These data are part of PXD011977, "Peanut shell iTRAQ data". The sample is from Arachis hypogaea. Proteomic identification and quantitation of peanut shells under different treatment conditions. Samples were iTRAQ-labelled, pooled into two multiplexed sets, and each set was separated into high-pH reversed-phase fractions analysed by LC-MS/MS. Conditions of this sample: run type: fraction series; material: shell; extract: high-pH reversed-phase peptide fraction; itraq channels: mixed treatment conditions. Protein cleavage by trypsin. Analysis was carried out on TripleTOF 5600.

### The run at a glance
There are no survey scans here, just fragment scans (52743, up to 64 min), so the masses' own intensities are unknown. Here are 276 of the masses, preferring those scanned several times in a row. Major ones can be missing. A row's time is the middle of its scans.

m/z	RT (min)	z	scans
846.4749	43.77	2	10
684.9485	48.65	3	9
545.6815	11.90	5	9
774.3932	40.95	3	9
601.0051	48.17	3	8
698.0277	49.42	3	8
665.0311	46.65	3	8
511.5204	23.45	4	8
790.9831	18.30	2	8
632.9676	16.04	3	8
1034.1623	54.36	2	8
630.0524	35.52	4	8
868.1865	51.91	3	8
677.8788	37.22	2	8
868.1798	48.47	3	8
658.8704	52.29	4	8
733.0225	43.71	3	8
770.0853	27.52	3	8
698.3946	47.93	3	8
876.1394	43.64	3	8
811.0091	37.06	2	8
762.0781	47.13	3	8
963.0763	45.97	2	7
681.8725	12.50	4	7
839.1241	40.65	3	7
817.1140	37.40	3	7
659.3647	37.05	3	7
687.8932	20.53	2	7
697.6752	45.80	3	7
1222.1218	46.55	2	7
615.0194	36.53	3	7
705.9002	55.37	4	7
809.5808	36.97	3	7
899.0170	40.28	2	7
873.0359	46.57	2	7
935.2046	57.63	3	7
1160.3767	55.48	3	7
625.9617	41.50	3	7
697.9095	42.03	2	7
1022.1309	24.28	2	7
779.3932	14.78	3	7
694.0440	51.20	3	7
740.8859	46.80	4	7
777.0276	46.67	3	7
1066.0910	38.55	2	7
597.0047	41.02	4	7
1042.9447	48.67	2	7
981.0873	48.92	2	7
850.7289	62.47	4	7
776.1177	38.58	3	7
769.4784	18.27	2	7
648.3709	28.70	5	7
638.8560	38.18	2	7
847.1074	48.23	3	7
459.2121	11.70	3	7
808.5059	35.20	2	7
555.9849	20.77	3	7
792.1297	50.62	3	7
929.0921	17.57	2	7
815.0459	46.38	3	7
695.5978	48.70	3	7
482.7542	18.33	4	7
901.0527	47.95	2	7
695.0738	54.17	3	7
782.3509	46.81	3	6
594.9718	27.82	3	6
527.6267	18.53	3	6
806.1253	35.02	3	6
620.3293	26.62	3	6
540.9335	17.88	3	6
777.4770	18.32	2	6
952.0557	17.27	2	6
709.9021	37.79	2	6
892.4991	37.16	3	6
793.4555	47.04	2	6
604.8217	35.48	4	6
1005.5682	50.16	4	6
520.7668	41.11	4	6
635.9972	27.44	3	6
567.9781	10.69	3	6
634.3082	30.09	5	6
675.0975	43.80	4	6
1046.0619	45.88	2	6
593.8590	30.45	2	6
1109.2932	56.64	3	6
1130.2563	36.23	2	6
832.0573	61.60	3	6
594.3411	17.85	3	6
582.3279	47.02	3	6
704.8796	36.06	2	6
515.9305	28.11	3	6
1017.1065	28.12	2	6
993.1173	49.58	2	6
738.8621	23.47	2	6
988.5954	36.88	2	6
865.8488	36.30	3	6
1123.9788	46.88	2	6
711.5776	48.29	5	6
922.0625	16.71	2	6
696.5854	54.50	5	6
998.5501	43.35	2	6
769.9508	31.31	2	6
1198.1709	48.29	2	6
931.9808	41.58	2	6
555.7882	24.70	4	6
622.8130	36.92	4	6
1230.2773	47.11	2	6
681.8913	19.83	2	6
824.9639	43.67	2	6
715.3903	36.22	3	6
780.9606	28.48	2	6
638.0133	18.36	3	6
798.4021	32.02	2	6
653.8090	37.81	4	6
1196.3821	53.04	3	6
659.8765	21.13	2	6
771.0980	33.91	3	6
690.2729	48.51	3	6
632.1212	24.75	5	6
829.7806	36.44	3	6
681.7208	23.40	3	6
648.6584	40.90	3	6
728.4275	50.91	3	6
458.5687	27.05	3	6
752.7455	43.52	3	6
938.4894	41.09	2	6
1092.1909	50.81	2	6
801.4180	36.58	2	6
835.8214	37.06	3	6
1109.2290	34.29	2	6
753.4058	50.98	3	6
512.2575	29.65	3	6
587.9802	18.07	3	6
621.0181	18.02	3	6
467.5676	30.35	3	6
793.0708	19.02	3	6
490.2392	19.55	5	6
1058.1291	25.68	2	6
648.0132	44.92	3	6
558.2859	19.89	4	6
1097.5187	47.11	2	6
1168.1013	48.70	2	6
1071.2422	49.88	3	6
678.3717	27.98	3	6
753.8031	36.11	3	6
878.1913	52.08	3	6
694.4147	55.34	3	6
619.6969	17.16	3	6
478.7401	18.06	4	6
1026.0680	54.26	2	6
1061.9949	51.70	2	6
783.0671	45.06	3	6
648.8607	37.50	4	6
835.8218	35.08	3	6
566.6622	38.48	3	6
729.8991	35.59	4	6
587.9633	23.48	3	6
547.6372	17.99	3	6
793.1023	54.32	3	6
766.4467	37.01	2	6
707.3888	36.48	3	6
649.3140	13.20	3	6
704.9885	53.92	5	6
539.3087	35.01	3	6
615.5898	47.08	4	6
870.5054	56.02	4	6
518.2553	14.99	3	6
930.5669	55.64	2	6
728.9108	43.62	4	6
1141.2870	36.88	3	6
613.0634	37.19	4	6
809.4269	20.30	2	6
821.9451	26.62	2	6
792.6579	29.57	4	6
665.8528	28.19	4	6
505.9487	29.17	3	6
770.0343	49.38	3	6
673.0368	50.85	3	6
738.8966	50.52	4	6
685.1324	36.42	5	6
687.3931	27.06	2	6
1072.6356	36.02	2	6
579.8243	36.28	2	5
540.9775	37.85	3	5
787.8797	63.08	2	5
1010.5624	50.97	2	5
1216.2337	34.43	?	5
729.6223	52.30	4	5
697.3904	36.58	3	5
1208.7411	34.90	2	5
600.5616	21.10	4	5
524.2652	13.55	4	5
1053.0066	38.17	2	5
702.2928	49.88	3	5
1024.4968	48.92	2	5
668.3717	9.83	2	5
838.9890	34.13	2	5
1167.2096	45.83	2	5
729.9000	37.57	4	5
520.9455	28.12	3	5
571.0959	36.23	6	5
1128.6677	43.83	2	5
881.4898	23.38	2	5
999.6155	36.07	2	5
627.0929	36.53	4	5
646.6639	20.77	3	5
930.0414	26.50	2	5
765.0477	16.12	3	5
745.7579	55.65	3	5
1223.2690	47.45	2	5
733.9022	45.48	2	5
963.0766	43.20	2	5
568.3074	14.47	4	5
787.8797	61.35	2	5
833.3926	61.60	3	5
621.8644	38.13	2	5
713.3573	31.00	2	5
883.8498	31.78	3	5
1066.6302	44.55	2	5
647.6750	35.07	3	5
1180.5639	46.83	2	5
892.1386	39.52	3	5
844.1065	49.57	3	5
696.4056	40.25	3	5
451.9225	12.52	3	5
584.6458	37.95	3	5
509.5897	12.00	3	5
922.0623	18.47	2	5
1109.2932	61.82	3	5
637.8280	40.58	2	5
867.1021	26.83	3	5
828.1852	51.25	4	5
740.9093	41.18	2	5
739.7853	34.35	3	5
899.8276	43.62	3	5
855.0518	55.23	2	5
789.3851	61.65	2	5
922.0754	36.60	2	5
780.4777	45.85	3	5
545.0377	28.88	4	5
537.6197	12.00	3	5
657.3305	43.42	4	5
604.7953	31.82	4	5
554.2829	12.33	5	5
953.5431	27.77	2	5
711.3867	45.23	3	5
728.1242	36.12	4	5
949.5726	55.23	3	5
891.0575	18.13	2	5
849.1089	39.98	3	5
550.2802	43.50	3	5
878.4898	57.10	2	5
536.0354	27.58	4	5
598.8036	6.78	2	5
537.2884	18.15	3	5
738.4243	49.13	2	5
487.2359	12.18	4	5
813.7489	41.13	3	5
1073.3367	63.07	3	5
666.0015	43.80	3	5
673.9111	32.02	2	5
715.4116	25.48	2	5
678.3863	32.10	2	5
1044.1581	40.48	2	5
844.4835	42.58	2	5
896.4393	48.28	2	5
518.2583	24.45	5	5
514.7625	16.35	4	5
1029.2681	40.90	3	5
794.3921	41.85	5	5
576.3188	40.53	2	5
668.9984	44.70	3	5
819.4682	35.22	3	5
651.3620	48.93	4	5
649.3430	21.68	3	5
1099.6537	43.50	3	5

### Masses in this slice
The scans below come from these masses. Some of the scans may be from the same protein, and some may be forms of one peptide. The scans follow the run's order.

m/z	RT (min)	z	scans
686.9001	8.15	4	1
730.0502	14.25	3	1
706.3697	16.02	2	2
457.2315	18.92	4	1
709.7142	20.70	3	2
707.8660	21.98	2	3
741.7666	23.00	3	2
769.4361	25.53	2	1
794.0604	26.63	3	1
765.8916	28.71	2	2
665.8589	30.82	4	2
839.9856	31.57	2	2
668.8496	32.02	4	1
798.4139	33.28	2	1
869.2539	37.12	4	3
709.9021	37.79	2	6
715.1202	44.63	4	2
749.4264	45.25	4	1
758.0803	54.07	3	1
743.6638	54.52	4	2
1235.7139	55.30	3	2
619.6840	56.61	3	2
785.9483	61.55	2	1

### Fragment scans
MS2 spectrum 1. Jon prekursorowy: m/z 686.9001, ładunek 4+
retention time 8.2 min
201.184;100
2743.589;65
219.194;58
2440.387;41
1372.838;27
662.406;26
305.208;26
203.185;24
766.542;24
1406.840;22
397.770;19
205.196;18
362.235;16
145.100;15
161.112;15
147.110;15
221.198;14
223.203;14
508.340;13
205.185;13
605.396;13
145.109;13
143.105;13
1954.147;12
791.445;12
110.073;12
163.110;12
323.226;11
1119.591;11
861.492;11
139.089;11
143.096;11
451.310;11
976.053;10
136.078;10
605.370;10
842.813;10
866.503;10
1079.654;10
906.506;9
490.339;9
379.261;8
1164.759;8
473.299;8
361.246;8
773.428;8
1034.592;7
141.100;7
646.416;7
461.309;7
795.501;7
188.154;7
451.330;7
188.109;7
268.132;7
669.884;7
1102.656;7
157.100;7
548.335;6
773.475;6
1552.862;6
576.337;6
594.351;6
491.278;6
Ion assignments: y1 = 451.310; y2 = 508.340; y3 = 605.396; y4 = 662.406; y5 = 791.445; y7^2 = 669.884; y9 = 1552.862; y13^2 = 976.053; b1 = 362.235; b2^2 = 397.770; b5 = 1079.654; b7^2 = 646.416; b8 = 1406.840; b10 = 1954.147; y5-H2O = 773.428; a2 = 766.542; cleaved tag = 305.208
Peptide call: [iTRAQ8plex]-GK[iTRAQ8plex]PSTLVDK[iTRAQ8plex]DEGPGK[iTRAQ8plex] (prob. 99%)
From: Acetoacetyl-coenzyme A thiolase (ACAT, A0A0R4UZT6)

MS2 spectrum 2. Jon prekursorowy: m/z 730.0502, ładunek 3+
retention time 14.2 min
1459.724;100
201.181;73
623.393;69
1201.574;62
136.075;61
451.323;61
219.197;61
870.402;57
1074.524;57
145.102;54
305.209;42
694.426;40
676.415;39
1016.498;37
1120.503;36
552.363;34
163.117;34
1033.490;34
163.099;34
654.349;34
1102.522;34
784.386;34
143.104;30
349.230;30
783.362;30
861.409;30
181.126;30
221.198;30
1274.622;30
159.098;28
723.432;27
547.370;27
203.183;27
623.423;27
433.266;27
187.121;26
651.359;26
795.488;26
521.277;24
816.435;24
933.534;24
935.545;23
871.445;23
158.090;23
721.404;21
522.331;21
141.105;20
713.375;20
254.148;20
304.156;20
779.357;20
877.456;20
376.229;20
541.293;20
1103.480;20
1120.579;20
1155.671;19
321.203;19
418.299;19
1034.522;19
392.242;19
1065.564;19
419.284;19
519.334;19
Ion assignments: y1 = 451.323; y2 = 552.363; y3 = 623.393; y4 = 694.426; y5 = 795.488; y9 = 1155.671; b1 = 392.242; b3 = 654.349; b5 = 870.402; b6 = 1033.490; b7 = 1120.503; y4-H2O = 676.415; y10-NH3^2 = 651.359; b8-H2O = 1201.574; imm(Y) = 136.075; cleaved tag = 305.209
Peptide call: [iTRAQ8plex]-SFDESYSVSSTAATK[iTRAQ8plex] (prob. 99%)
From: RRM domain-containing protein (Ahy_B04g073277, A0A444ZQ44)

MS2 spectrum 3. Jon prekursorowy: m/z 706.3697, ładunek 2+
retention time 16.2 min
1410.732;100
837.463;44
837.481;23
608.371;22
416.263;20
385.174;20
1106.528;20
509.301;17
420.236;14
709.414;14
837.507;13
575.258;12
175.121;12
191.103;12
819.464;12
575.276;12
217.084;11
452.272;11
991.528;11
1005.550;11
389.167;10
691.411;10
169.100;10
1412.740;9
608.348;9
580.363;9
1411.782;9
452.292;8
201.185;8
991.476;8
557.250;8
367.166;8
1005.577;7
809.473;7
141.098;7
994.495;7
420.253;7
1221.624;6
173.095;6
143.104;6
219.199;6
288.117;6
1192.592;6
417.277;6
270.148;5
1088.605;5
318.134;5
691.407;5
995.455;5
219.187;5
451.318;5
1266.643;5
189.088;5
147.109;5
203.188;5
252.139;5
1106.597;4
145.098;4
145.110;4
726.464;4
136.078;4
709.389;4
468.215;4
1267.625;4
Ion assignments: y2 = 191.103; y6 = 575.258; b1 = 452.272; b2 = 509.301; b3 = 608.371; b4 = 709.414; b5 = 837.481; b7 = 1005.577; b8 = 1106.597; b9 = 1221.624; y2-H2O = 173.095; y3-H2O = 288.117; y4-H2O = 389.167; y6-H2O = 557.250; b4-H2O = 691.407; b5-H2O = 819.464; b8-H2O = 1088.605; a5 = 809.473
Peptide call: [iTRAQ8plex]-FGVTQPATDTA (prob. 99%)
From: Proteasome alpha-type subunits domain-containing protein (Ahy_B02g061349, A0A445AKS9)

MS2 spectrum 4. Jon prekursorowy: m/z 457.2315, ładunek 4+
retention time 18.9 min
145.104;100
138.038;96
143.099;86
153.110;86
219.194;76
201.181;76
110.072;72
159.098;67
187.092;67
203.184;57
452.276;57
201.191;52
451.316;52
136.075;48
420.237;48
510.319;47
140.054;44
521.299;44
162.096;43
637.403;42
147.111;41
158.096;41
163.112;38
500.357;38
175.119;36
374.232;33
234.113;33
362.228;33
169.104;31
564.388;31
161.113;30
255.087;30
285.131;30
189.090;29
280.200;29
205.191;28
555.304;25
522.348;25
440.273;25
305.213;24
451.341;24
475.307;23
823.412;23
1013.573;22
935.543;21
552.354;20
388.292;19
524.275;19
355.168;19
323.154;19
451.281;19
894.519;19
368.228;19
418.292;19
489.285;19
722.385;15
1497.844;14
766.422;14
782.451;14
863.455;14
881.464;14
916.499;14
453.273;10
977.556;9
Ion assignments: no assignments
Peptide call: none found

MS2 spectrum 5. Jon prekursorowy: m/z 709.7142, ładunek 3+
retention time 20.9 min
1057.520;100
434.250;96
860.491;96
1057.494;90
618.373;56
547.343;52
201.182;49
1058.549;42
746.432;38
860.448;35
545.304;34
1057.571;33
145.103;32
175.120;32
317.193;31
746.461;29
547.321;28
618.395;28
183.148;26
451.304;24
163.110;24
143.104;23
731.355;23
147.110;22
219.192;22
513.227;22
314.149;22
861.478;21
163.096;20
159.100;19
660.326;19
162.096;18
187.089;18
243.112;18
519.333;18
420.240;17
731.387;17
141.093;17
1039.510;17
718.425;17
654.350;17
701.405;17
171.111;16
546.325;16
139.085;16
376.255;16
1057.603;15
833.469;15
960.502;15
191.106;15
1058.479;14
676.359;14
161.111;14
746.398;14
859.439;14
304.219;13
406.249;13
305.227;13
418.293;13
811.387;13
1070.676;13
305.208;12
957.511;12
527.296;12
Ion assignments: y1 = 175.120; y3 = 317.193; y3^2 = 159.100; y5 = 545.304; y6 = 660.326; y7 = 731.355; y8 = 859.439; y10 = 1057.520; b1 = 434.250; b2 = 547.343; b3 = 618.373; b4 = 746.432; b5 = 860.491; y5-H2O = 527.296; y10-H2O = 1039.510; internal-PTQAD = 513.227
Peptide call: [iTRAQ8plex]-ELAQNPLPTQADVEAAR (prob. 99%)
From: asparagine--tRNA ligase (Ahy_B03g064722, A0A445A062)

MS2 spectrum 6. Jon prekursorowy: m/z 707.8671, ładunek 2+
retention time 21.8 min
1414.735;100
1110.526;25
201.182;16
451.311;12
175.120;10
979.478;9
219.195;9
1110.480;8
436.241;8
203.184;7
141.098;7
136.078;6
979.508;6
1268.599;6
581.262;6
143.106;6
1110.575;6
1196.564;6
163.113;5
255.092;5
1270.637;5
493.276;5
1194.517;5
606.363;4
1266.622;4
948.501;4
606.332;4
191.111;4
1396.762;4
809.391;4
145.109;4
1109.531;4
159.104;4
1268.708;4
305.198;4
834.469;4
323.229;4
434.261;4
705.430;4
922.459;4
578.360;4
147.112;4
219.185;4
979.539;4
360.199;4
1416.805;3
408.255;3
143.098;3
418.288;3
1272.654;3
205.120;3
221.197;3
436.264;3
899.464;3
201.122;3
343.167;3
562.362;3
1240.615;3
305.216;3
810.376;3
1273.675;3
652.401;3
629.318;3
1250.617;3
Ion assignments: y1 = 175.120; y4 = 581.262; y6 = 809.391; y7 = 922.459; y8 = 979.478; b2 = 493.276; b3 = 606.363; b4 = 705.430; b5 = 834.469; b6 = 948.501; b8 = 1240.615; a1 = 408.255; a3 = 578.360; p = 1414.735; imm(Y) = 136.078
Peptide call: [iTRAQ8plex]-MGIVENYER (prob. 99%)
From: Ubiquitin-like modifier-activating enzyme 5 (Ahy_B09g094609, A0A444XBY6)

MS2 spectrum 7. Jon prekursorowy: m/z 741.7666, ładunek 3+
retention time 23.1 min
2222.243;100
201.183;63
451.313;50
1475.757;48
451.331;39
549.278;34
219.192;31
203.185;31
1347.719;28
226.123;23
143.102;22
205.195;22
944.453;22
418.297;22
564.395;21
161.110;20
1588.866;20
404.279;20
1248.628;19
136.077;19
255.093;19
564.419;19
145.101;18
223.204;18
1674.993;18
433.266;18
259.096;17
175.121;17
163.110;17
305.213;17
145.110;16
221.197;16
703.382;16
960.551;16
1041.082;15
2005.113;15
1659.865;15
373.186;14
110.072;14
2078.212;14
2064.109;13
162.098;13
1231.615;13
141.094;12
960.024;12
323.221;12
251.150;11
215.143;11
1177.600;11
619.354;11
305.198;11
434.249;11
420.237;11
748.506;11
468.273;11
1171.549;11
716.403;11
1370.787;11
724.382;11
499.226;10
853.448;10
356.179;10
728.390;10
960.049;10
Ion assignments: y1 = 451.313; y2 = 564.395; y4 = 748.506; y12 = 1674.993; b1 = 434.249; b2 = 549.278; b7 = 1177.600; b8 = 1248.628; b9 = 1347.719; b10 = 1475.757; b11 = 1588.866; b12 = 1659.865; b8-NH3 = 1231.615; cleaved tag = 305.213
Peptide call: [iTRAQ8plex]-EDITREEAVQLALK[iTRAQ8plex] (prob. 99%)
From: a variant or close relative of Proteasome alpha-type subunits domain-containing protein (Ahy_B02g061349, A0A445AKS9)

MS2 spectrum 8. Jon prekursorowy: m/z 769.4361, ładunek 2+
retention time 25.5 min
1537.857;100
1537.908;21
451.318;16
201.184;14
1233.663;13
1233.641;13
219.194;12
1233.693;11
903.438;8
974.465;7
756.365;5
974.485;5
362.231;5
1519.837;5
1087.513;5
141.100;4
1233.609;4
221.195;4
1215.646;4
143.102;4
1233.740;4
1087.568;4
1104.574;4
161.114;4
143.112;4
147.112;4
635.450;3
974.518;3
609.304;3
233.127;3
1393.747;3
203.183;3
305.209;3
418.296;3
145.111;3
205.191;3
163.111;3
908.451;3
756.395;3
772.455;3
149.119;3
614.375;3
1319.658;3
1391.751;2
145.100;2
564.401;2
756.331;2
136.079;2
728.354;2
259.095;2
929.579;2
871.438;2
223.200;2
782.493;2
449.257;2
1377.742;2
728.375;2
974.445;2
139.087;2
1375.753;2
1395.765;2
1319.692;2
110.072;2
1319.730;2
Ion assignments: y1 = 451.318; y2 = 564.401; y3 = 635.450; y4 = 782.493; y5 = 929.579; b1 = 362.231; b3 = 609.304; b4 = 756.365; b5 = 903.438; b6 = 974.465; b7 = 1087.568; a4 = 728.375; p = 1537.857
Peptide call: [iTRAQ8plex]-GSC[Carbamidomethyl]FFALK[iTRAQ8plex] (prob. 99%)
From: EGF-like domain-containing protein (Ahy_A09g042227, A0A445BF67)

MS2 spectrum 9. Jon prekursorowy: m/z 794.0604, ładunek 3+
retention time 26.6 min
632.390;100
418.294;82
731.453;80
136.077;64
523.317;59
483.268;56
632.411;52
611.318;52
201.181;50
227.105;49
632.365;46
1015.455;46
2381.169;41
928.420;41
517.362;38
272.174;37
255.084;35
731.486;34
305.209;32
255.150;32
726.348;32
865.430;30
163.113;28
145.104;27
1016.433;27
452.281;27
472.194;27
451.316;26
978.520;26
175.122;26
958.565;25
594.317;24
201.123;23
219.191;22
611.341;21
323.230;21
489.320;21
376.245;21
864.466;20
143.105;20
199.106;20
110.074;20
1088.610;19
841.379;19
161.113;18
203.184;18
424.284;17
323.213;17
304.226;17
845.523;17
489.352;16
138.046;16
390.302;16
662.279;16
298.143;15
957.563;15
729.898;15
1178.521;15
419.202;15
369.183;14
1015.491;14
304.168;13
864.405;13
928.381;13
Ion assignments: y1 = 175.122; y2 = 272.174; y4 = 483.268; y5 = 611.318; y6 = 726.348; y7 = 841.379; y8 = 928.420; y9 = 1015.455; y10 = 1178.521; b1 = 418.294; b2 = 517.362; b3 = 632.390; b4 = 731.453; b6 = 957.563; b7 = 1088.610; y2-NH3 = 255.150; y3-NH3 = 369.183; a1 = 390.302; internal-PE-CO = 199.106; internal-PE = 227.105; imm(Y) = 136.077
Peptide call: [iTRAQ8plex]-LVDVPEMNYSSDDQPNPR (prob. 99%)
From: a variant or close relative of Long-chain-fatty-acid--CoA ligase (Ahy_B05g078614, A0A444Z7I1)

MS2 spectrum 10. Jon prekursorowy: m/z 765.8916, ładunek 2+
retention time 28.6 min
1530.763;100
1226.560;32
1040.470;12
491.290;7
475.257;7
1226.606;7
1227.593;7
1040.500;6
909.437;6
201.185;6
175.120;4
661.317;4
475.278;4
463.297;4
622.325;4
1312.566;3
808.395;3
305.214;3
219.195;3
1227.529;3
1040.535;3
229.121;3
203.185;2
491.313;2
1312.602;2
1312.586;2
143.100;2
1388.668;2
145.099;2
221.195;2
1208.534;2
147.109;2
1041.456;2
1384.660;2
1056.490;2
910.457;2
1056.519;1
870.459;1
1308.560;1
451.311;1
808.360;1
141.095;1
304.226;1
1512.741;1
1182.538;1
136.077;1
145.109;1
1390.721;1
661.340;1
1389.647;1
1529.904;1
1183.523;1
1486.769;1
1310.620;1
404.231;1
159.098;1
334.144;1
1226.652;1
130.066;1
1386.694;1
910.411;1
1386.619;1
Ion assignments: y1 = 175.120; y4 = 404.231; y5 = 475.257; y7 = 661.317; y8 = 808.395; y9 = 909.437; y10 = 1040.470; b1 = 491.290; b2 = 622.325; b4 = 870.459; b6 = 1056.519; a1 = 463.297; p = 1530.763; cleaved tag = 305.214
Peptide call: [iTRAQ8plex]-WMTFGEAGTAR (prob. 99%)
From: Long-chain-fatty-acid--CoA ligase (Ahy_B05g078614, A0A444Z7I1)

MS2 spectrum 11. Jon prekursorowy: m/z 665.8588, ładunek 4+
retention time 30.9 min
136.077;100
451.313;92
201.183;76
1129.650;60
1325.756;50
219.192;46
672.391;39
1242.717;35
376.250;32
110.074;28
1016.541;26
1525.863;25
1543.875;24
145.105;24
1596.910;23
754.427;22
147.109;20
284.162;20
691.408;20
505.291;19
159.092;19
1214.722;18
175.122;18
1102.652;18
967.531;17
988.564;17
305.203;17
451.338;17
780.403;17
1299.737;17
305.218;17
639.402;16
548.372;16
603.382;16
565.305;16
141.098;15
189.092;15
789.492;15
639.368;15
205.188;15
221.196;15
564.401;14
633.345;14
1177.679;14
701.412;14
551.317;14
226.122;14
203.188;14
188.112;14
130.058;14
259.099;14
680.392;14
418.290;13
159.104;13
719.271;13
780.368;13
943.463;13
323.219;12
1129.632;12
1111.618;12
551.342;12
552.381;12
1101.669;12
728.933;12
Ion assignments: y1 = 451.313; y3 = 639.402; y4 = 754.427; b1 = 376.250; b6 = 1016.541; b7 = 1129.650; b8 = 1242.717; b9^2 = 672.391; b10^2 = 728.933; b11 = 1543.875; b3-NH3 = 701.412; b7-H2O = 1111.618; b9-H2O = 1325.756; b11-H2O = 1525.863; b12-H2O = 1596.910; a6 = 988.564; imm(Y) = 136.077; imm(W) = 159.092
Peptide call: [iTRAQ8plex]-AWRPNSLITLSAEYDSTK[iTRAQ8plex] (prob. 99%)
From: Mitochondrial outer membrane protein porin (Ahy_A01g001510, A0A445ENH5)

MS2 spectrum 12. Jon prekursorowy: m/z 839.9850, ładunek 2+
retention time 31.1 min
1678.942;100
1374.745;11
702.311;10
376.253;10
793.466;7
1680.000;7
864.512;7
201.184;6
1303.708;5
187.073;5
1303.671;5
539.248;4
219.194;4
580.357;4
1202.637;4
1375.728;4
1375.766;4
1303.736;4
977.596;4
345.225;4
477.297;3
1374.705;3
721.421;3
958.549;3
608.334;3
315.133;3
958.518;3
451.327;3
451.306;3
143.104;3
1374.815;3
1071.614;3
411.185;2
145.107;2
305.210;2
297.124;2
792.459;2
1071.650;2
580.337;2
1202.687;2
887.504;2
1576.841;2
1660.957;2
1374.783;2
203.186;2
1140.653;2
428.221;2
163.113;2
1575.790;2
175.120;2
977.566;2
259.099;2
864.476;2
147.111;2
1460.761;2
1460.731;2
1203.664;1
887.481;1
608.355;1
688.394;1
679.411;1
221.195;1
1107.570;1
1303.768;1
Ion assignments: y1 = 175.120; y3 = 345.225; y6 = 688.394; y8 = 887.504; y9 = 958.518; y10 = 1071.614; y11 = 1202.637; y12 = 1303.708; b1 = 376.253; b2 = 477.297; b3 = 608.334; b4 = 721.421; b5 = 792.459; a3 = 580.337; p = 1678.942
Peptide call: [iTRAQ8plex]-ATMLAAQTIELGR (prob. 99%)
From: a variant or close relative of Acetoacetyl-coenzyme A thiolase (ACAT, A0A0R4UZT6)

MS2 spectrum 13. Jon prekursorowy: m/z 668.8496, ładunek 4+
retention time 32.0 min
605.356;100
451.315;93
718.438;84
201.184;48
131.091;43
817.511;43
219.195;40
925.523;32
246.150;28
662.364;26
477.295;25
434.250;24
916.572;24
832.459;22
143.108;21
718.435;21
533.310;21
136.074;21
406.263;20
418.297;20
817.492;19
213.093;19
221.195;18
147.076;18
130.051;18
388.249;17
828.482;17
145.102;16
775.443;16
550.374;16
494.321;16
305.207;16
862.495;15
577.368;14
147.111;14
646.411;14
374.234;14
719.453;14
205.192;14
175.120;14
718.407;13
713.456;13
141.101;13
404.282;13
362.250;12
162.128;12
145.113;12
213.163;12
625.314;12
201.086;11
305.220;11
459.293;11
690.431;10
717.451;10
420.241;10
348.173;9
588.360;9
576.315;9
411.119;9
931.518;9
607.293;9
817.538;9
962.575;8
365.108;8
Ion assignments: y1 = 451.315; y3 = 713.456; y4 = 828.482; y5 = 925.523; b1 = 406.263; b2 = 477.295; b3 = 605.356; b4 = 718.438; b5 = 817.511; b6 = 916.572; b2-H2O = 459.293; a3 = 577.368; imm(Y) = 136.074
Peptide call: [iTRAQ8plex]-TAQLVVLAEDC[Carbamidomethyl]DQPDYVK[iTRAQ8plex] (prob. 99%)
From: 40S ribosomal protein S12 (Ahy_B09g094638, A0A444XBV0)

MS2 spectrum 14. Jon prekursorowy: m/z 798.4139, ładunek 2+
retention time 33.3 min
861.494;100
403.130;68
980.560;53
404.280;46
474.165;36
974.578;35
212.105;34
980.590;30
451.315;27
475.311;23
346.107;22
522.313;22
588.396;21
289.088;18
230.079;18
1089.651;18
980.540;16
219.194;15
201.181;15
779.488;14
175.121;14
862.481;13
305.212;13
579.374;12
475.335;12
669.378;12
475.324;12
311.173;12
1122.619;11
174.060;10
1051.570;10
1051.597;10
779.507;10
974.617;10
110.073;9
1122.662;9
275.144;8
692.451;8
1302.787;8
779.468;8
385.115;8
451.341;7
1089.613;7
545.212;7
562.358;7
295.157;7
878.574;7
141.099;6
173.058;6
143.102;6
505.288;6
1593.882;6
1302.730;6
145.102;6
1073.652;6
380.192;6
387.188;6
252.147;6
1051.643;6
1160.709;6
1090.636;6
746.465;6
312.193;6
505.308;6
Ion assignments: y1 = 175.121; y4 = 522.313; y5 = 669.378; y8 = 980.560; y9 = 1051.597; y10 = 1122.662; b1 = 174.060; b2 = 289.088; b3 = 346.107; b4 = 403.130; b5 = 474.165; b6 = 545.212; y2-NH3 = 295.157; y4-NH3 = 505.288; b4-H2O = 385.115; internal-DGG = 230.079; internal-AAAP = 311.173; internal-PTL = 312.193; imm(H) = 110.073
Peptide call: [Acetyl]-MDGGAAAPTLFPLHR (prob. 99%)
From: Phosphoglycerate mutase-like protein (Ahy_A03g011783, A0A445DRQ5)

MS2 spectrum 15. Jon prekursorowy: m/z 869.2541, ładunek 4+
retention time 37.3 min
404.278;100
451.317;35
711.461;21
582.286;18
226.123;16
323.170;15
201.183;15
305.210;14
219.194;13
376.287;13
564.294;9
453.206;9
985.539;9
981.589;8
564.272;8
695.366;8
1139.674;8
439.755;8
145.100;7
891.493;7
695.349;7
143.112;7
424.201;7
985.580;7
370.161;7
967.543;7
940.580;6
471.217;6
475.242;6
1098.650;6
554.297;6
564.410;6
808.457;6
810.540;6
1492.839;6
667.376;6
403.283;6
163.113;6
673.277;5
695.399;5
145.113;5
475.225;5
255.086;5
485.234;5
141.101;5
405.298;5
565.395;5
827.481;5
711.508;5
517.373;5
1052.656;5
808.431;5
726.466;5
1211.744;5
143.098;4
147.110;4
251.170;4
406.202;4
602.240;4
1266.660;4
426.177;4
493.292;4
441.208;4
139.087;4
Ion assignments: y1 = 451.317; y2 = 564.410; y3 = 711.461; y4 = 810.540; y6 = 981.589; y7 = 1052.656; y8 = 1139.674; y11 = 1492.839; b1 = 404.278; b5 = 827.481; b7 = 985.580; b8 = 1098.650; b9 = 1211.744; b7-H2O = 967.543; a1 = 376.287; internal-PPQ = 323.170; internal-PQQS = 441.208; internal-PQTSA = 485.234; internal-PPQTSA = 582.286
Peptide call: [iTRAQ8plex]-VPPQTSAIITNDGVGINPQQSAGNVFLK[iTRAQ8plex] (prob. 90%)
From: Ubiquitin-fold modifier 1 (Ahy_A07g033638, A0A445CA21)

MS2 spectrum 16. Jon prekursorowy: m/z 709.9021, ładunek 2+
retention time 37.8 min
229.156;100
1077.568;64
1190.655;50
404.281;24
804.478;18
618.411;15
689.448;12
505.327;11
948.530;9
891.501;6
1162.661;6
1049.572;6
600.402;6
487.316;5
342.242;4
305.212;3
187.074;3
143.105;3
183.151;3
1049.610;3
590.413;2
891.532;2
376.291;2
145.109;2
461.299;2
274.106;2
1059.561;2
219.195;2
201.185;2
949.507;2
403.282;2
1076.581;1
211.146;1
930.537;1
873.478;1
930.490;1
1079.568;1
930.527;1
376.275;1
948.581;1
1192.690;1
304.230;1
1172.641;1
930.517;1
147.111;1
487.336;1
Ion assignments: y2 = 229.156; y3 = 342.242; b1 = 404.281; b2 = 505.327; b3 = 618.411; b4 = 689.448; b5 = 804.478; b6 = 891.501; b7 = 948.530; b8 = 1077.568; b9 = 1190.655; y2-H2O = 211.146; b2-H2O = 487.316; b3-H2O = 600.402; b7-H2O = 930.517; b8-H2O = 1059.561; b9-H2O = 1172.641; a3 = 590.413; a8 = 1049.572; a9 = 1162.661; cleaved tag = 305.212
Peptide call: [iTRAQ8plex]-VTIADSGELPL (prob. 99%)
From: Peptidyl-prolyl cis-trans isomerase (Ahy_A01g004413, A0A445EW07)

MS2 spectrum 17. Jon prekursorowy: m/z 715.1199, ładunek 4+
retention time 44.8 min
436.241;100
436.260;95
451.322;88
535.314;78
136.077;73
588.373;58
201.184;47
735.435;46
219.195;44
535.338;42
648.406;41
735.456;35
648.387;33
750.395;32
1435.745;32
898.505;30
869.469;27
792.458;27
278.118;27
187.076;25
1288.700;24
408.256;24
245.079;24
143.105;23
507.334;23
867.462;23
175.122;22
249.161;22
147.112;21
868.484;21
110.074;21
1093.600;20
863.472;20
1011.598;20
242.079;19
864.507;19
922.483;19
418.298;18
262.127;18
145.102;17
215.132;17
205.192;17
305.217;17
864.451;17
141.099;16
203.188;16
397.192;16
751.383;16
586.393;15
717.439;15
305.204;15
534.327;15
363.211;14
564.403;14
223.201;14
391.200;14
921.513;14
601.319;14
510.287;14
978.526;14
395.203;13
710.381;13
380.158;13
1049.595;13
Ion assignments: y1 = 451.322; y2 = 588.373; y4 = 898.505; y5 = 1011.598; y8 = 1288.700; y9 = 1435.745; b1 = 436.260; b2 = 535.314; b3 = 648.406; b4 = 735.435; b5 = 792.458; b6 = 921.513; b7 = 978.526; b4-H2O = 717.439; a1 = 408.256; a2 = 507.334; internal-DE = 245.079; internal-GGYL = 391.200; imm(H) = 110.074; imm(Y) = 136.077
Peptide call: [iTRAQ8plex]-MVLSGEGSDEIFGGYLYFHK[iTRAQ8plex] (prob. 99%)
From: Asparagine synthetase [glutamine-hydrolyzing] (Ahy_B09g098235, A0A444XRE2)

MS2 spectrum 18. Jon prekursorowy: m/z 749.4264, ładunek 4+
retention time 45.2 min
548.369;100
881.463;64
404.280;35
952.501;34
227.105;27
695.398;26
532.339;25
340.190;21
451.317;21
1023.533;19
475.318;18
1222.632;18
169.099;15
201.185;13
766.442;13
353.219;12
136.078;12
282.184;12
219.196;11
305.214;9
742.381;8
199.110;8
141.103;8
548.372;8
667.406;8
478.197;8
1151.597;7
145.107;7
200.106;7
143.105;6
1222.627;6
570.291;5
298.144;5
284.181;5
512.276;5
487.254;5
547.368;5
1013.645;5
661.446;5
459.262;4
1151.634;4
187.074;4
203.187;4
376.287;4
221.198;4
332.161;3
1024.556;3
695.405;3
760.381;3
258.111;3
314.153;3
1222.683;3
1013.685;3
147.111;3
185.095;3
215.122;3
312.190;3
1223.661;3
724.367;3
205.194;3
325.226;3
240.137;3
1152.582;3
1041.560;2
Ion assignments: y1 = 451.317; y2 = 548.372; y3 = 661.446; b1 = 404.280; b2 = 475.318; b3 = 532.339; b4 = 695.405; b5 = 766.442; b6 = 881.463; b7 = 952.501; b8 = 1023.533; b9 = 1151.597; b10 = 1222.632; y21-NH3^2 = 1223.661; a1 = 376.287; a4 = 667.406; internal-APAL = 353.219; internal-PELF = 487.254; imm(Y) = 136.078; cleaved tag = 305.214
Peptide call: [iTRAQ8plex]-VAGYADAAQAPELFTTAPALAIPK[iTRAQ8plex] (prob. 99%)
From: Acetoacetyl-coenzyme A thiolase (ACAT, A0A0R4UZT6)

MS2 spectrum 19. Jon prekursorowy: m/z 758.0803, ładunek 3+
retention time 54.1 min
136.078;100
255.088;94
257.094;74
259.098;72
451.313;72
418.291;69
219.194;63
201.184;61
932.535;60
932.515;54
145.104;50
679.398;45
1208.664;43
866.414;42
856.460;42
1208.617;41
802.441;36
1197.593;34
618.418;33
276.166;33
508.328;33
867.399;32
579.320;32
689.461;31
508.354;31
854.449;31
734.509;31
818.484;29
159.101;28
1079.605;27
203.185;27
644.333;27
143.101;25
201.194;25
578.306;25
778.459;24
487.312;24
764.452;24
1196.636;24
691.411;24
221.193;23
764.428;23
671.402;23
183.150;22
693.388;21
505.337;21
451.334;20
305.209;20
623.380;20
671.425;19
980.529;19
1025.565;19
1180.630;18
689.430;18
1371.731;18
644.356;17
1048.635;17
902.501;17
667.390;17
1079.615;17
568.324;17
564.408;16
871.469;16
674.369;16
Ion assignments: y1 = 451.313; y3 = 671.402; y4 = 802.441; b1 = 418.291; b2 = 505.337; b3 = 618.418; b4 = 689.461; b5 = 818.484; b6 = 932.535; b7 = 1079.605; b8 = 1208.664; b9 = 1371.731; b2-H2O = 487.312; imm(Y) = 136.078
Peptide call: [iTRAQ8plex]-LSLAENFEYVMYGK[iTRAQ8plex] (prob. 99%)
From: Uncharacterized protein (Ahy_B03g066365, A0A445A3T7)

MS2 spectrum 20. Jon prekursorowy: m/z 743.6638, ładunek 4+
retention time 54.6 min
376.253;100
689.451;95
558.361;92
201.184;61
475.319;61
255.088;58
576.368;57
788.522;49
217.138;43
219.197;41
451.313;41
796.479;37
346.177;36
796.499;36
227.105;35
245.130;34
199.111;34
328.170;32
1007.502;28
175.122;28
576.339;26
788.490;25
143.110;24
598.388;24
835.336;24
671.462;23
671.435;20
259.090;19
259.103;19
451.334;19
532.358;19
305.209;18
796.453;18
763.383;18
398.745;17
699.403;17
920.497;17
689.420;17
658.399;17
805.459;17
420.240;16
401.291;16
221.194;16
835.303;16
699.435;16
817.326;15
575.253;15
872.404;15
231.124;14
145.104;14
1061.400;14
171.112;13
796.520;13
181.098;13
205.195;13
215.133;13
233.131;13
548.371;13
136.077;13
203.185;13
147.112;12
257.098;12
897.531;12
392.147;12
Ion assignments: y1 = 451.313; y2 = 598.388; y3 = 699.435; y4 = 796.479; y4^2 = 398.745; y5 = 897.531; b1 = 376.253; b2 = 475.319; b3 = 576.368; b4 = 689.451; b5 = 788.522; b3-H2O = 558.361; b4-H2O = 671.435; a3 = 548.371; internal-PFT = 346.177
Peptide call: [iTRAQ8plex]-AVTLVPEPFTMENDLLTPTFK[iTRAQ8plex] (prob. 99%)
From: Long-chain-fatty-acid--CoA ligase (Ahy_B05g078614, A0A444Z7I1)

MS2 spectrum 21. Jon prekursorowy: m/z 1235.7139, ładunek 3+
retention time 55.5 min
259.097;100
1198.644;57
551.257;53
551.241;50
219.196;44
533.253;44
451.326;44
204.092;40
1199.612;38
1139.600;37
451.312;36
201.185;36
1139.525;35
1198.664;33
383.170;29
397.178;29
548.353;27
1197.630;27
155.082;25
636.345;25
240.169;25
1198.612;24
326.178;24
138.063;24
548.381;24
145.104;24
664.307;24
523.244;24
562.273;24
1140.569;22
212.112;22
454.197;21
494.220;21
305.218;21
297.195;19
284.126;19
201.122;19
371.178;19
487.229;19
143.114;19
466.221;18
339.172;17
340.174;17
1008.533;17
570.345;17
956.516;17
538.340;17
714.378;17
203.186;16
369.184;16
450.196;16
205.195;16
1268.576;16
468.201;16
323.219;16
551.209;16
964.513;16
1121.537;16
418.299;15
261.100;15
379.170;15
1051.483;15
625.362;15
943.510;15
Ion assignments: no assignments
Peptide call: no reliable match

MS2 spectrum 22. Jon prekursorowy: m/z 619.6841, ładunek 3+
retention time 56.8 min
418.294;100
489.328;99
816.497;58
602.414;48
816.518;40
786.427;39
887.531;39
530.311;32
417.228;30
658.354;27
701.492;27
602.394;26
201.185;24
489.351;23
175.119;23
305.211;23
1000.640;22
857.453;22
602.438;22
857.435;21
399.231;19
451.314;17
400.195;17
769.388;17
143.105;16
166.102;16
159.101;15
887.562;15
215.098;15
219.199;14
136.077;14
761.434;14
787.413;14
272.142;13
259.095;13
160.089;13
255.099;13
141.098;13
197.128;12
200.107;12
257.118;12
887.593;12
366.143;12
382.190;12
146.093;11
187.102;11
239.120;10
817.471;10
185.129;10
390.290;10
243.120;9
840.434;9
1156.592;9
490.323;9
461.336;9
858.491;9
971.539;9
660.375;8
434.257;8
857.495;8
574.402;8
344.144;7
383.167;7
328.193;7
Ion assignments: y1 = 175.119; y3 = 417.228; y4 = 530.311; y5 = 658.354; y6 = 786.427; y7 = 857.453; y10 = 1156.592; b1 = 418.294; b2 = 489.328; b3 = 602.414; b4 = 701.492; b5 = 816.518; b6 = 887.562; b7 = 1000.640; y3-NH3 = 400.195; y6-NH3 = 769.388; y7-NH3 = 840.434; a2 = 461.336; internal-AL = 185.129; cleaved tag = 305.211
Peptide call: [iTRAQ8plex]-IALVDALAQQIQNR (prob. 99%)
From: dynamin GTPase (Ahy_A08g040720, A0A445C0J8)

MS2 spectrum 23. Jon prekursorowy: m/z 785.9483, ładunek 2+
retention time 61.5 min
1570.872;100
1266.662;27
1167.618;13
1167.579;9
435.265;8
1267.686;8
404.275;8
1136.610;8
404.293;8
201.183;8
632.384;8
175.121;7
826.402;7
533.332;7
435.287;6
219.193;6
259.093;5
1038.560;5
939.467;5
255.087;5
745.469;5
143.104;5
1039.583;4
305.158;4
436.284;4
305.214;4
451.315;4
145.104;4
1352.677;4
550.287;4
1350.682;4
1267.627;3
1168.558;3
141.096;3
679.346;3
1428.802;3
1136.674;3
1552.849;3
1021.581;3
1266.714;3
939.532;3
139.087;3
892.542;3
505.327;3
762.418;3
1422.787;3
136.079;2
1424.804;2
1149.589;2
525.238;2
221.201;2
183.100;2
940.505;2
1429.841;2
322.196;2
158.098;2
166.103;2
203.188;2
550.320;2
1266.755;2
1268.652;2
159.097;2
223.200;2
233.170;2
Ion assignments: y1 = 175.121; y3 = 435.265; y5 = 679.346; y6 = 826.402; y8 = 1038.560; y9 = 1167.618; b1 = 404.275; b2 = 533.332; b3 = 632.384; b4 = 745.469; b5 = 892.542; b6 = 1021.581; b7 = 1136.610; y2-NH3 = 305.158; y9-H2O = 1149.589; a2 = 505.327; p = 1570.872; cleaved tag = 305.214
Peptide call: [iTRAQ8plex]-VEVLFEDIFR (prob. 99%)
From: Uncharacterized protein (Ahy_B03g066365, A0A445A3T7)

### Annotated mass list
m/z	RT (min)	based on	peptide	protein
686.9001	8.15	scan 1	[iTRAQ8plex]-GK[iTRAQ8plex]PSTLVDK[iTRAQ8plex]DEGPGK[iTRAQ8plex]	ACAT
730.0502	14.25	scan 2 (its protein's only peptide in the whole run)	[iTRAQ8plex]-SFDESYSVSSTAATK[iTRAQ8plex]	RRM domain-containing protein (A0A444ZQ44) (rests on one peptide)
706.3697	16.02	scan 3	[iTRAQ8plex]-FGVTQPATDTA	Proteasome alpha-type subunits domain-containing protein (A0A445AKS9)
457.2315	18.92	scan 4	unlabelled	-
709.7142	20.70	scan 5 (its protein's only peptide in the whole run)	[iTRAQ8plex]-ELAQNPLPTQADVEAAR	asparagine--tRNA ligase (A0A445A062) (rests on one peptide)
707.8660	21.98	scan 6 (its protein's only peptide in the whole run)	[iTRAQ8plex]-MGIVENYER	Ubiquitin-like modifier-activating enzyme 5 (A0A444XBY6) (rests on one peptide)
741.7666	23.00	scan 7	[iTRAQ8plex]-EDITREEAVQLALK[iTRAQ8plex]	a variant or close relative of Proteasome alpha-type subunits domain-containing protein (A0A445AKS9)
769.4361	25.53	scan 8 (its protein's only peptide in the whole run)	[iTRAQ8plex]-GSC[Carbamidomethyl]FFALK[iTRAQ8plex]	EGF-like domain-containing protein (A0A445BF67) (rests on one peptide)
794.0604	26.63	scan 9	[iTRAQ8plex]-LVDVPEMNYSSDDQPNPR	a variant or close relative of Long-chain-fatty-acid--CoA ligase (A0A444Z7I1)
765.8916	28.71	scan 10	[iTRAQ8plex]-WMTFGEAGTAR	Long-chain-fatty-acid--CoA ligase (A0A444Z7I1)
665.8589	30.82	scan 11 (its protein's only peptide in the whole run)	[iTRAQ8plex]-AWRPNSLITLSAEYDSTK[iTRAQ8plex]	Mitochondrial outer membrane protein porin (A0A445ENH5) (rests on one peptide)
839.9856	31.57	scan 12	[iTRAQ8plex]-ATMLAAQTIELGR	a variant or close relative of ACAT
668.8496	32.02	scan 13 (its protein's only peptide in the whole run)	[iTRAQ8plex]-TAQLVVLAEDC[Carbamidomethyl]DQPDYVK[iTRAQ8plex]	40S ribosomal protein S12 (A0A444XBV0) (rests on one peptide)
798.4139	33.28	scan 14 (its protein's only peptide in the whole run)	[Acetyl]-MDGGAAAPTLFPLHR	Phosphoglycerate mutase-like protein (A0A445DRQ5) (rests on one peptide)
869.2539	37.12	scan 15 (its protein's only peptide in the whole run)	[iTRAQ8plex]-VPPQTSAIITNDGVGINPQQSAGNVFLK[iTRAQ8plex]	Ubiquitin-fold modifier 1 (A0A445CA21) (rests on one peptide)
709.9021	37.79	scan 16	[iTRAQ8plex]-VTIADSGELPL	Peptidyl-prolyl cis-trans isomerase (A0A445EW07)
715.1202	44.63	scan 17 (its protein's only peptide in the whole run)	[iTRAQ8plex]-MVLSGEGSDEIFGGYLYFHK[iTRAQ8plex]	Asparagine synthetase [glutamine-hydrolyzing] (A0A444XRE2) (rests on one peptide)
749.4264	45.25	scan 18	[iTRAQ8plex]-VAGYADAAQAPELFTTAPALAIPK[iTRAQ8plex]	ACAT
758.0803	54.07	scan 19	[iTRAQ8plex]-LSLAENFEYVMYGK[iTRAQ8plex]	Uncharacterized protein (A0A445A3T7)
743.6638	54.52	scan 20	[iTRAQ8plex]-AVTLVPEPFTMENDLLTPTFK[iTRAQ8plex]	Long-chain-fatty-acid--CoA ligase (A0A444Z7I1)
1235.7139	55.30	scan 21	unlabelled	-
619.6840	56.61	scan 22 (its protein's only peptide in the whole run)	[iTRAQ8plex]-IALVDALAQQIQNR	dynamin GTPase (A0A445C0J8) (rests on one peptide)
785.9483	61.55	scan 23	[iTRAQ8plex]-VEVLFEDIFR	Uncharacterized protein (A0A445A3T7)

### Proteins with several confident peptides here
- Scans 1, 12 and 18: 3 peptides of Acetoacetyl-coenzyme A thiolase (ACAT, A0A0R4UZT6) or of its close relatives.
- Scans 3 and 7: 2 peptides of Proteasome alpha-type subunits domain-containing protein (Ahy_B02g061349, A0A445AKS9) or of its close relatives.
- Scans 9, 10 and 20: 3 peptides of Long-chain-fatty-acid--CoA ligase (Ahy_B05g078614, A0A444Z7I1) or of its close relatives.
- Scans 19 and 23: 2 peptides of Uncharacterized protein (Ahy_B03g066365, A0A445A3T7). These scans cover residues 2-11 and 82-95 of its 304 residues.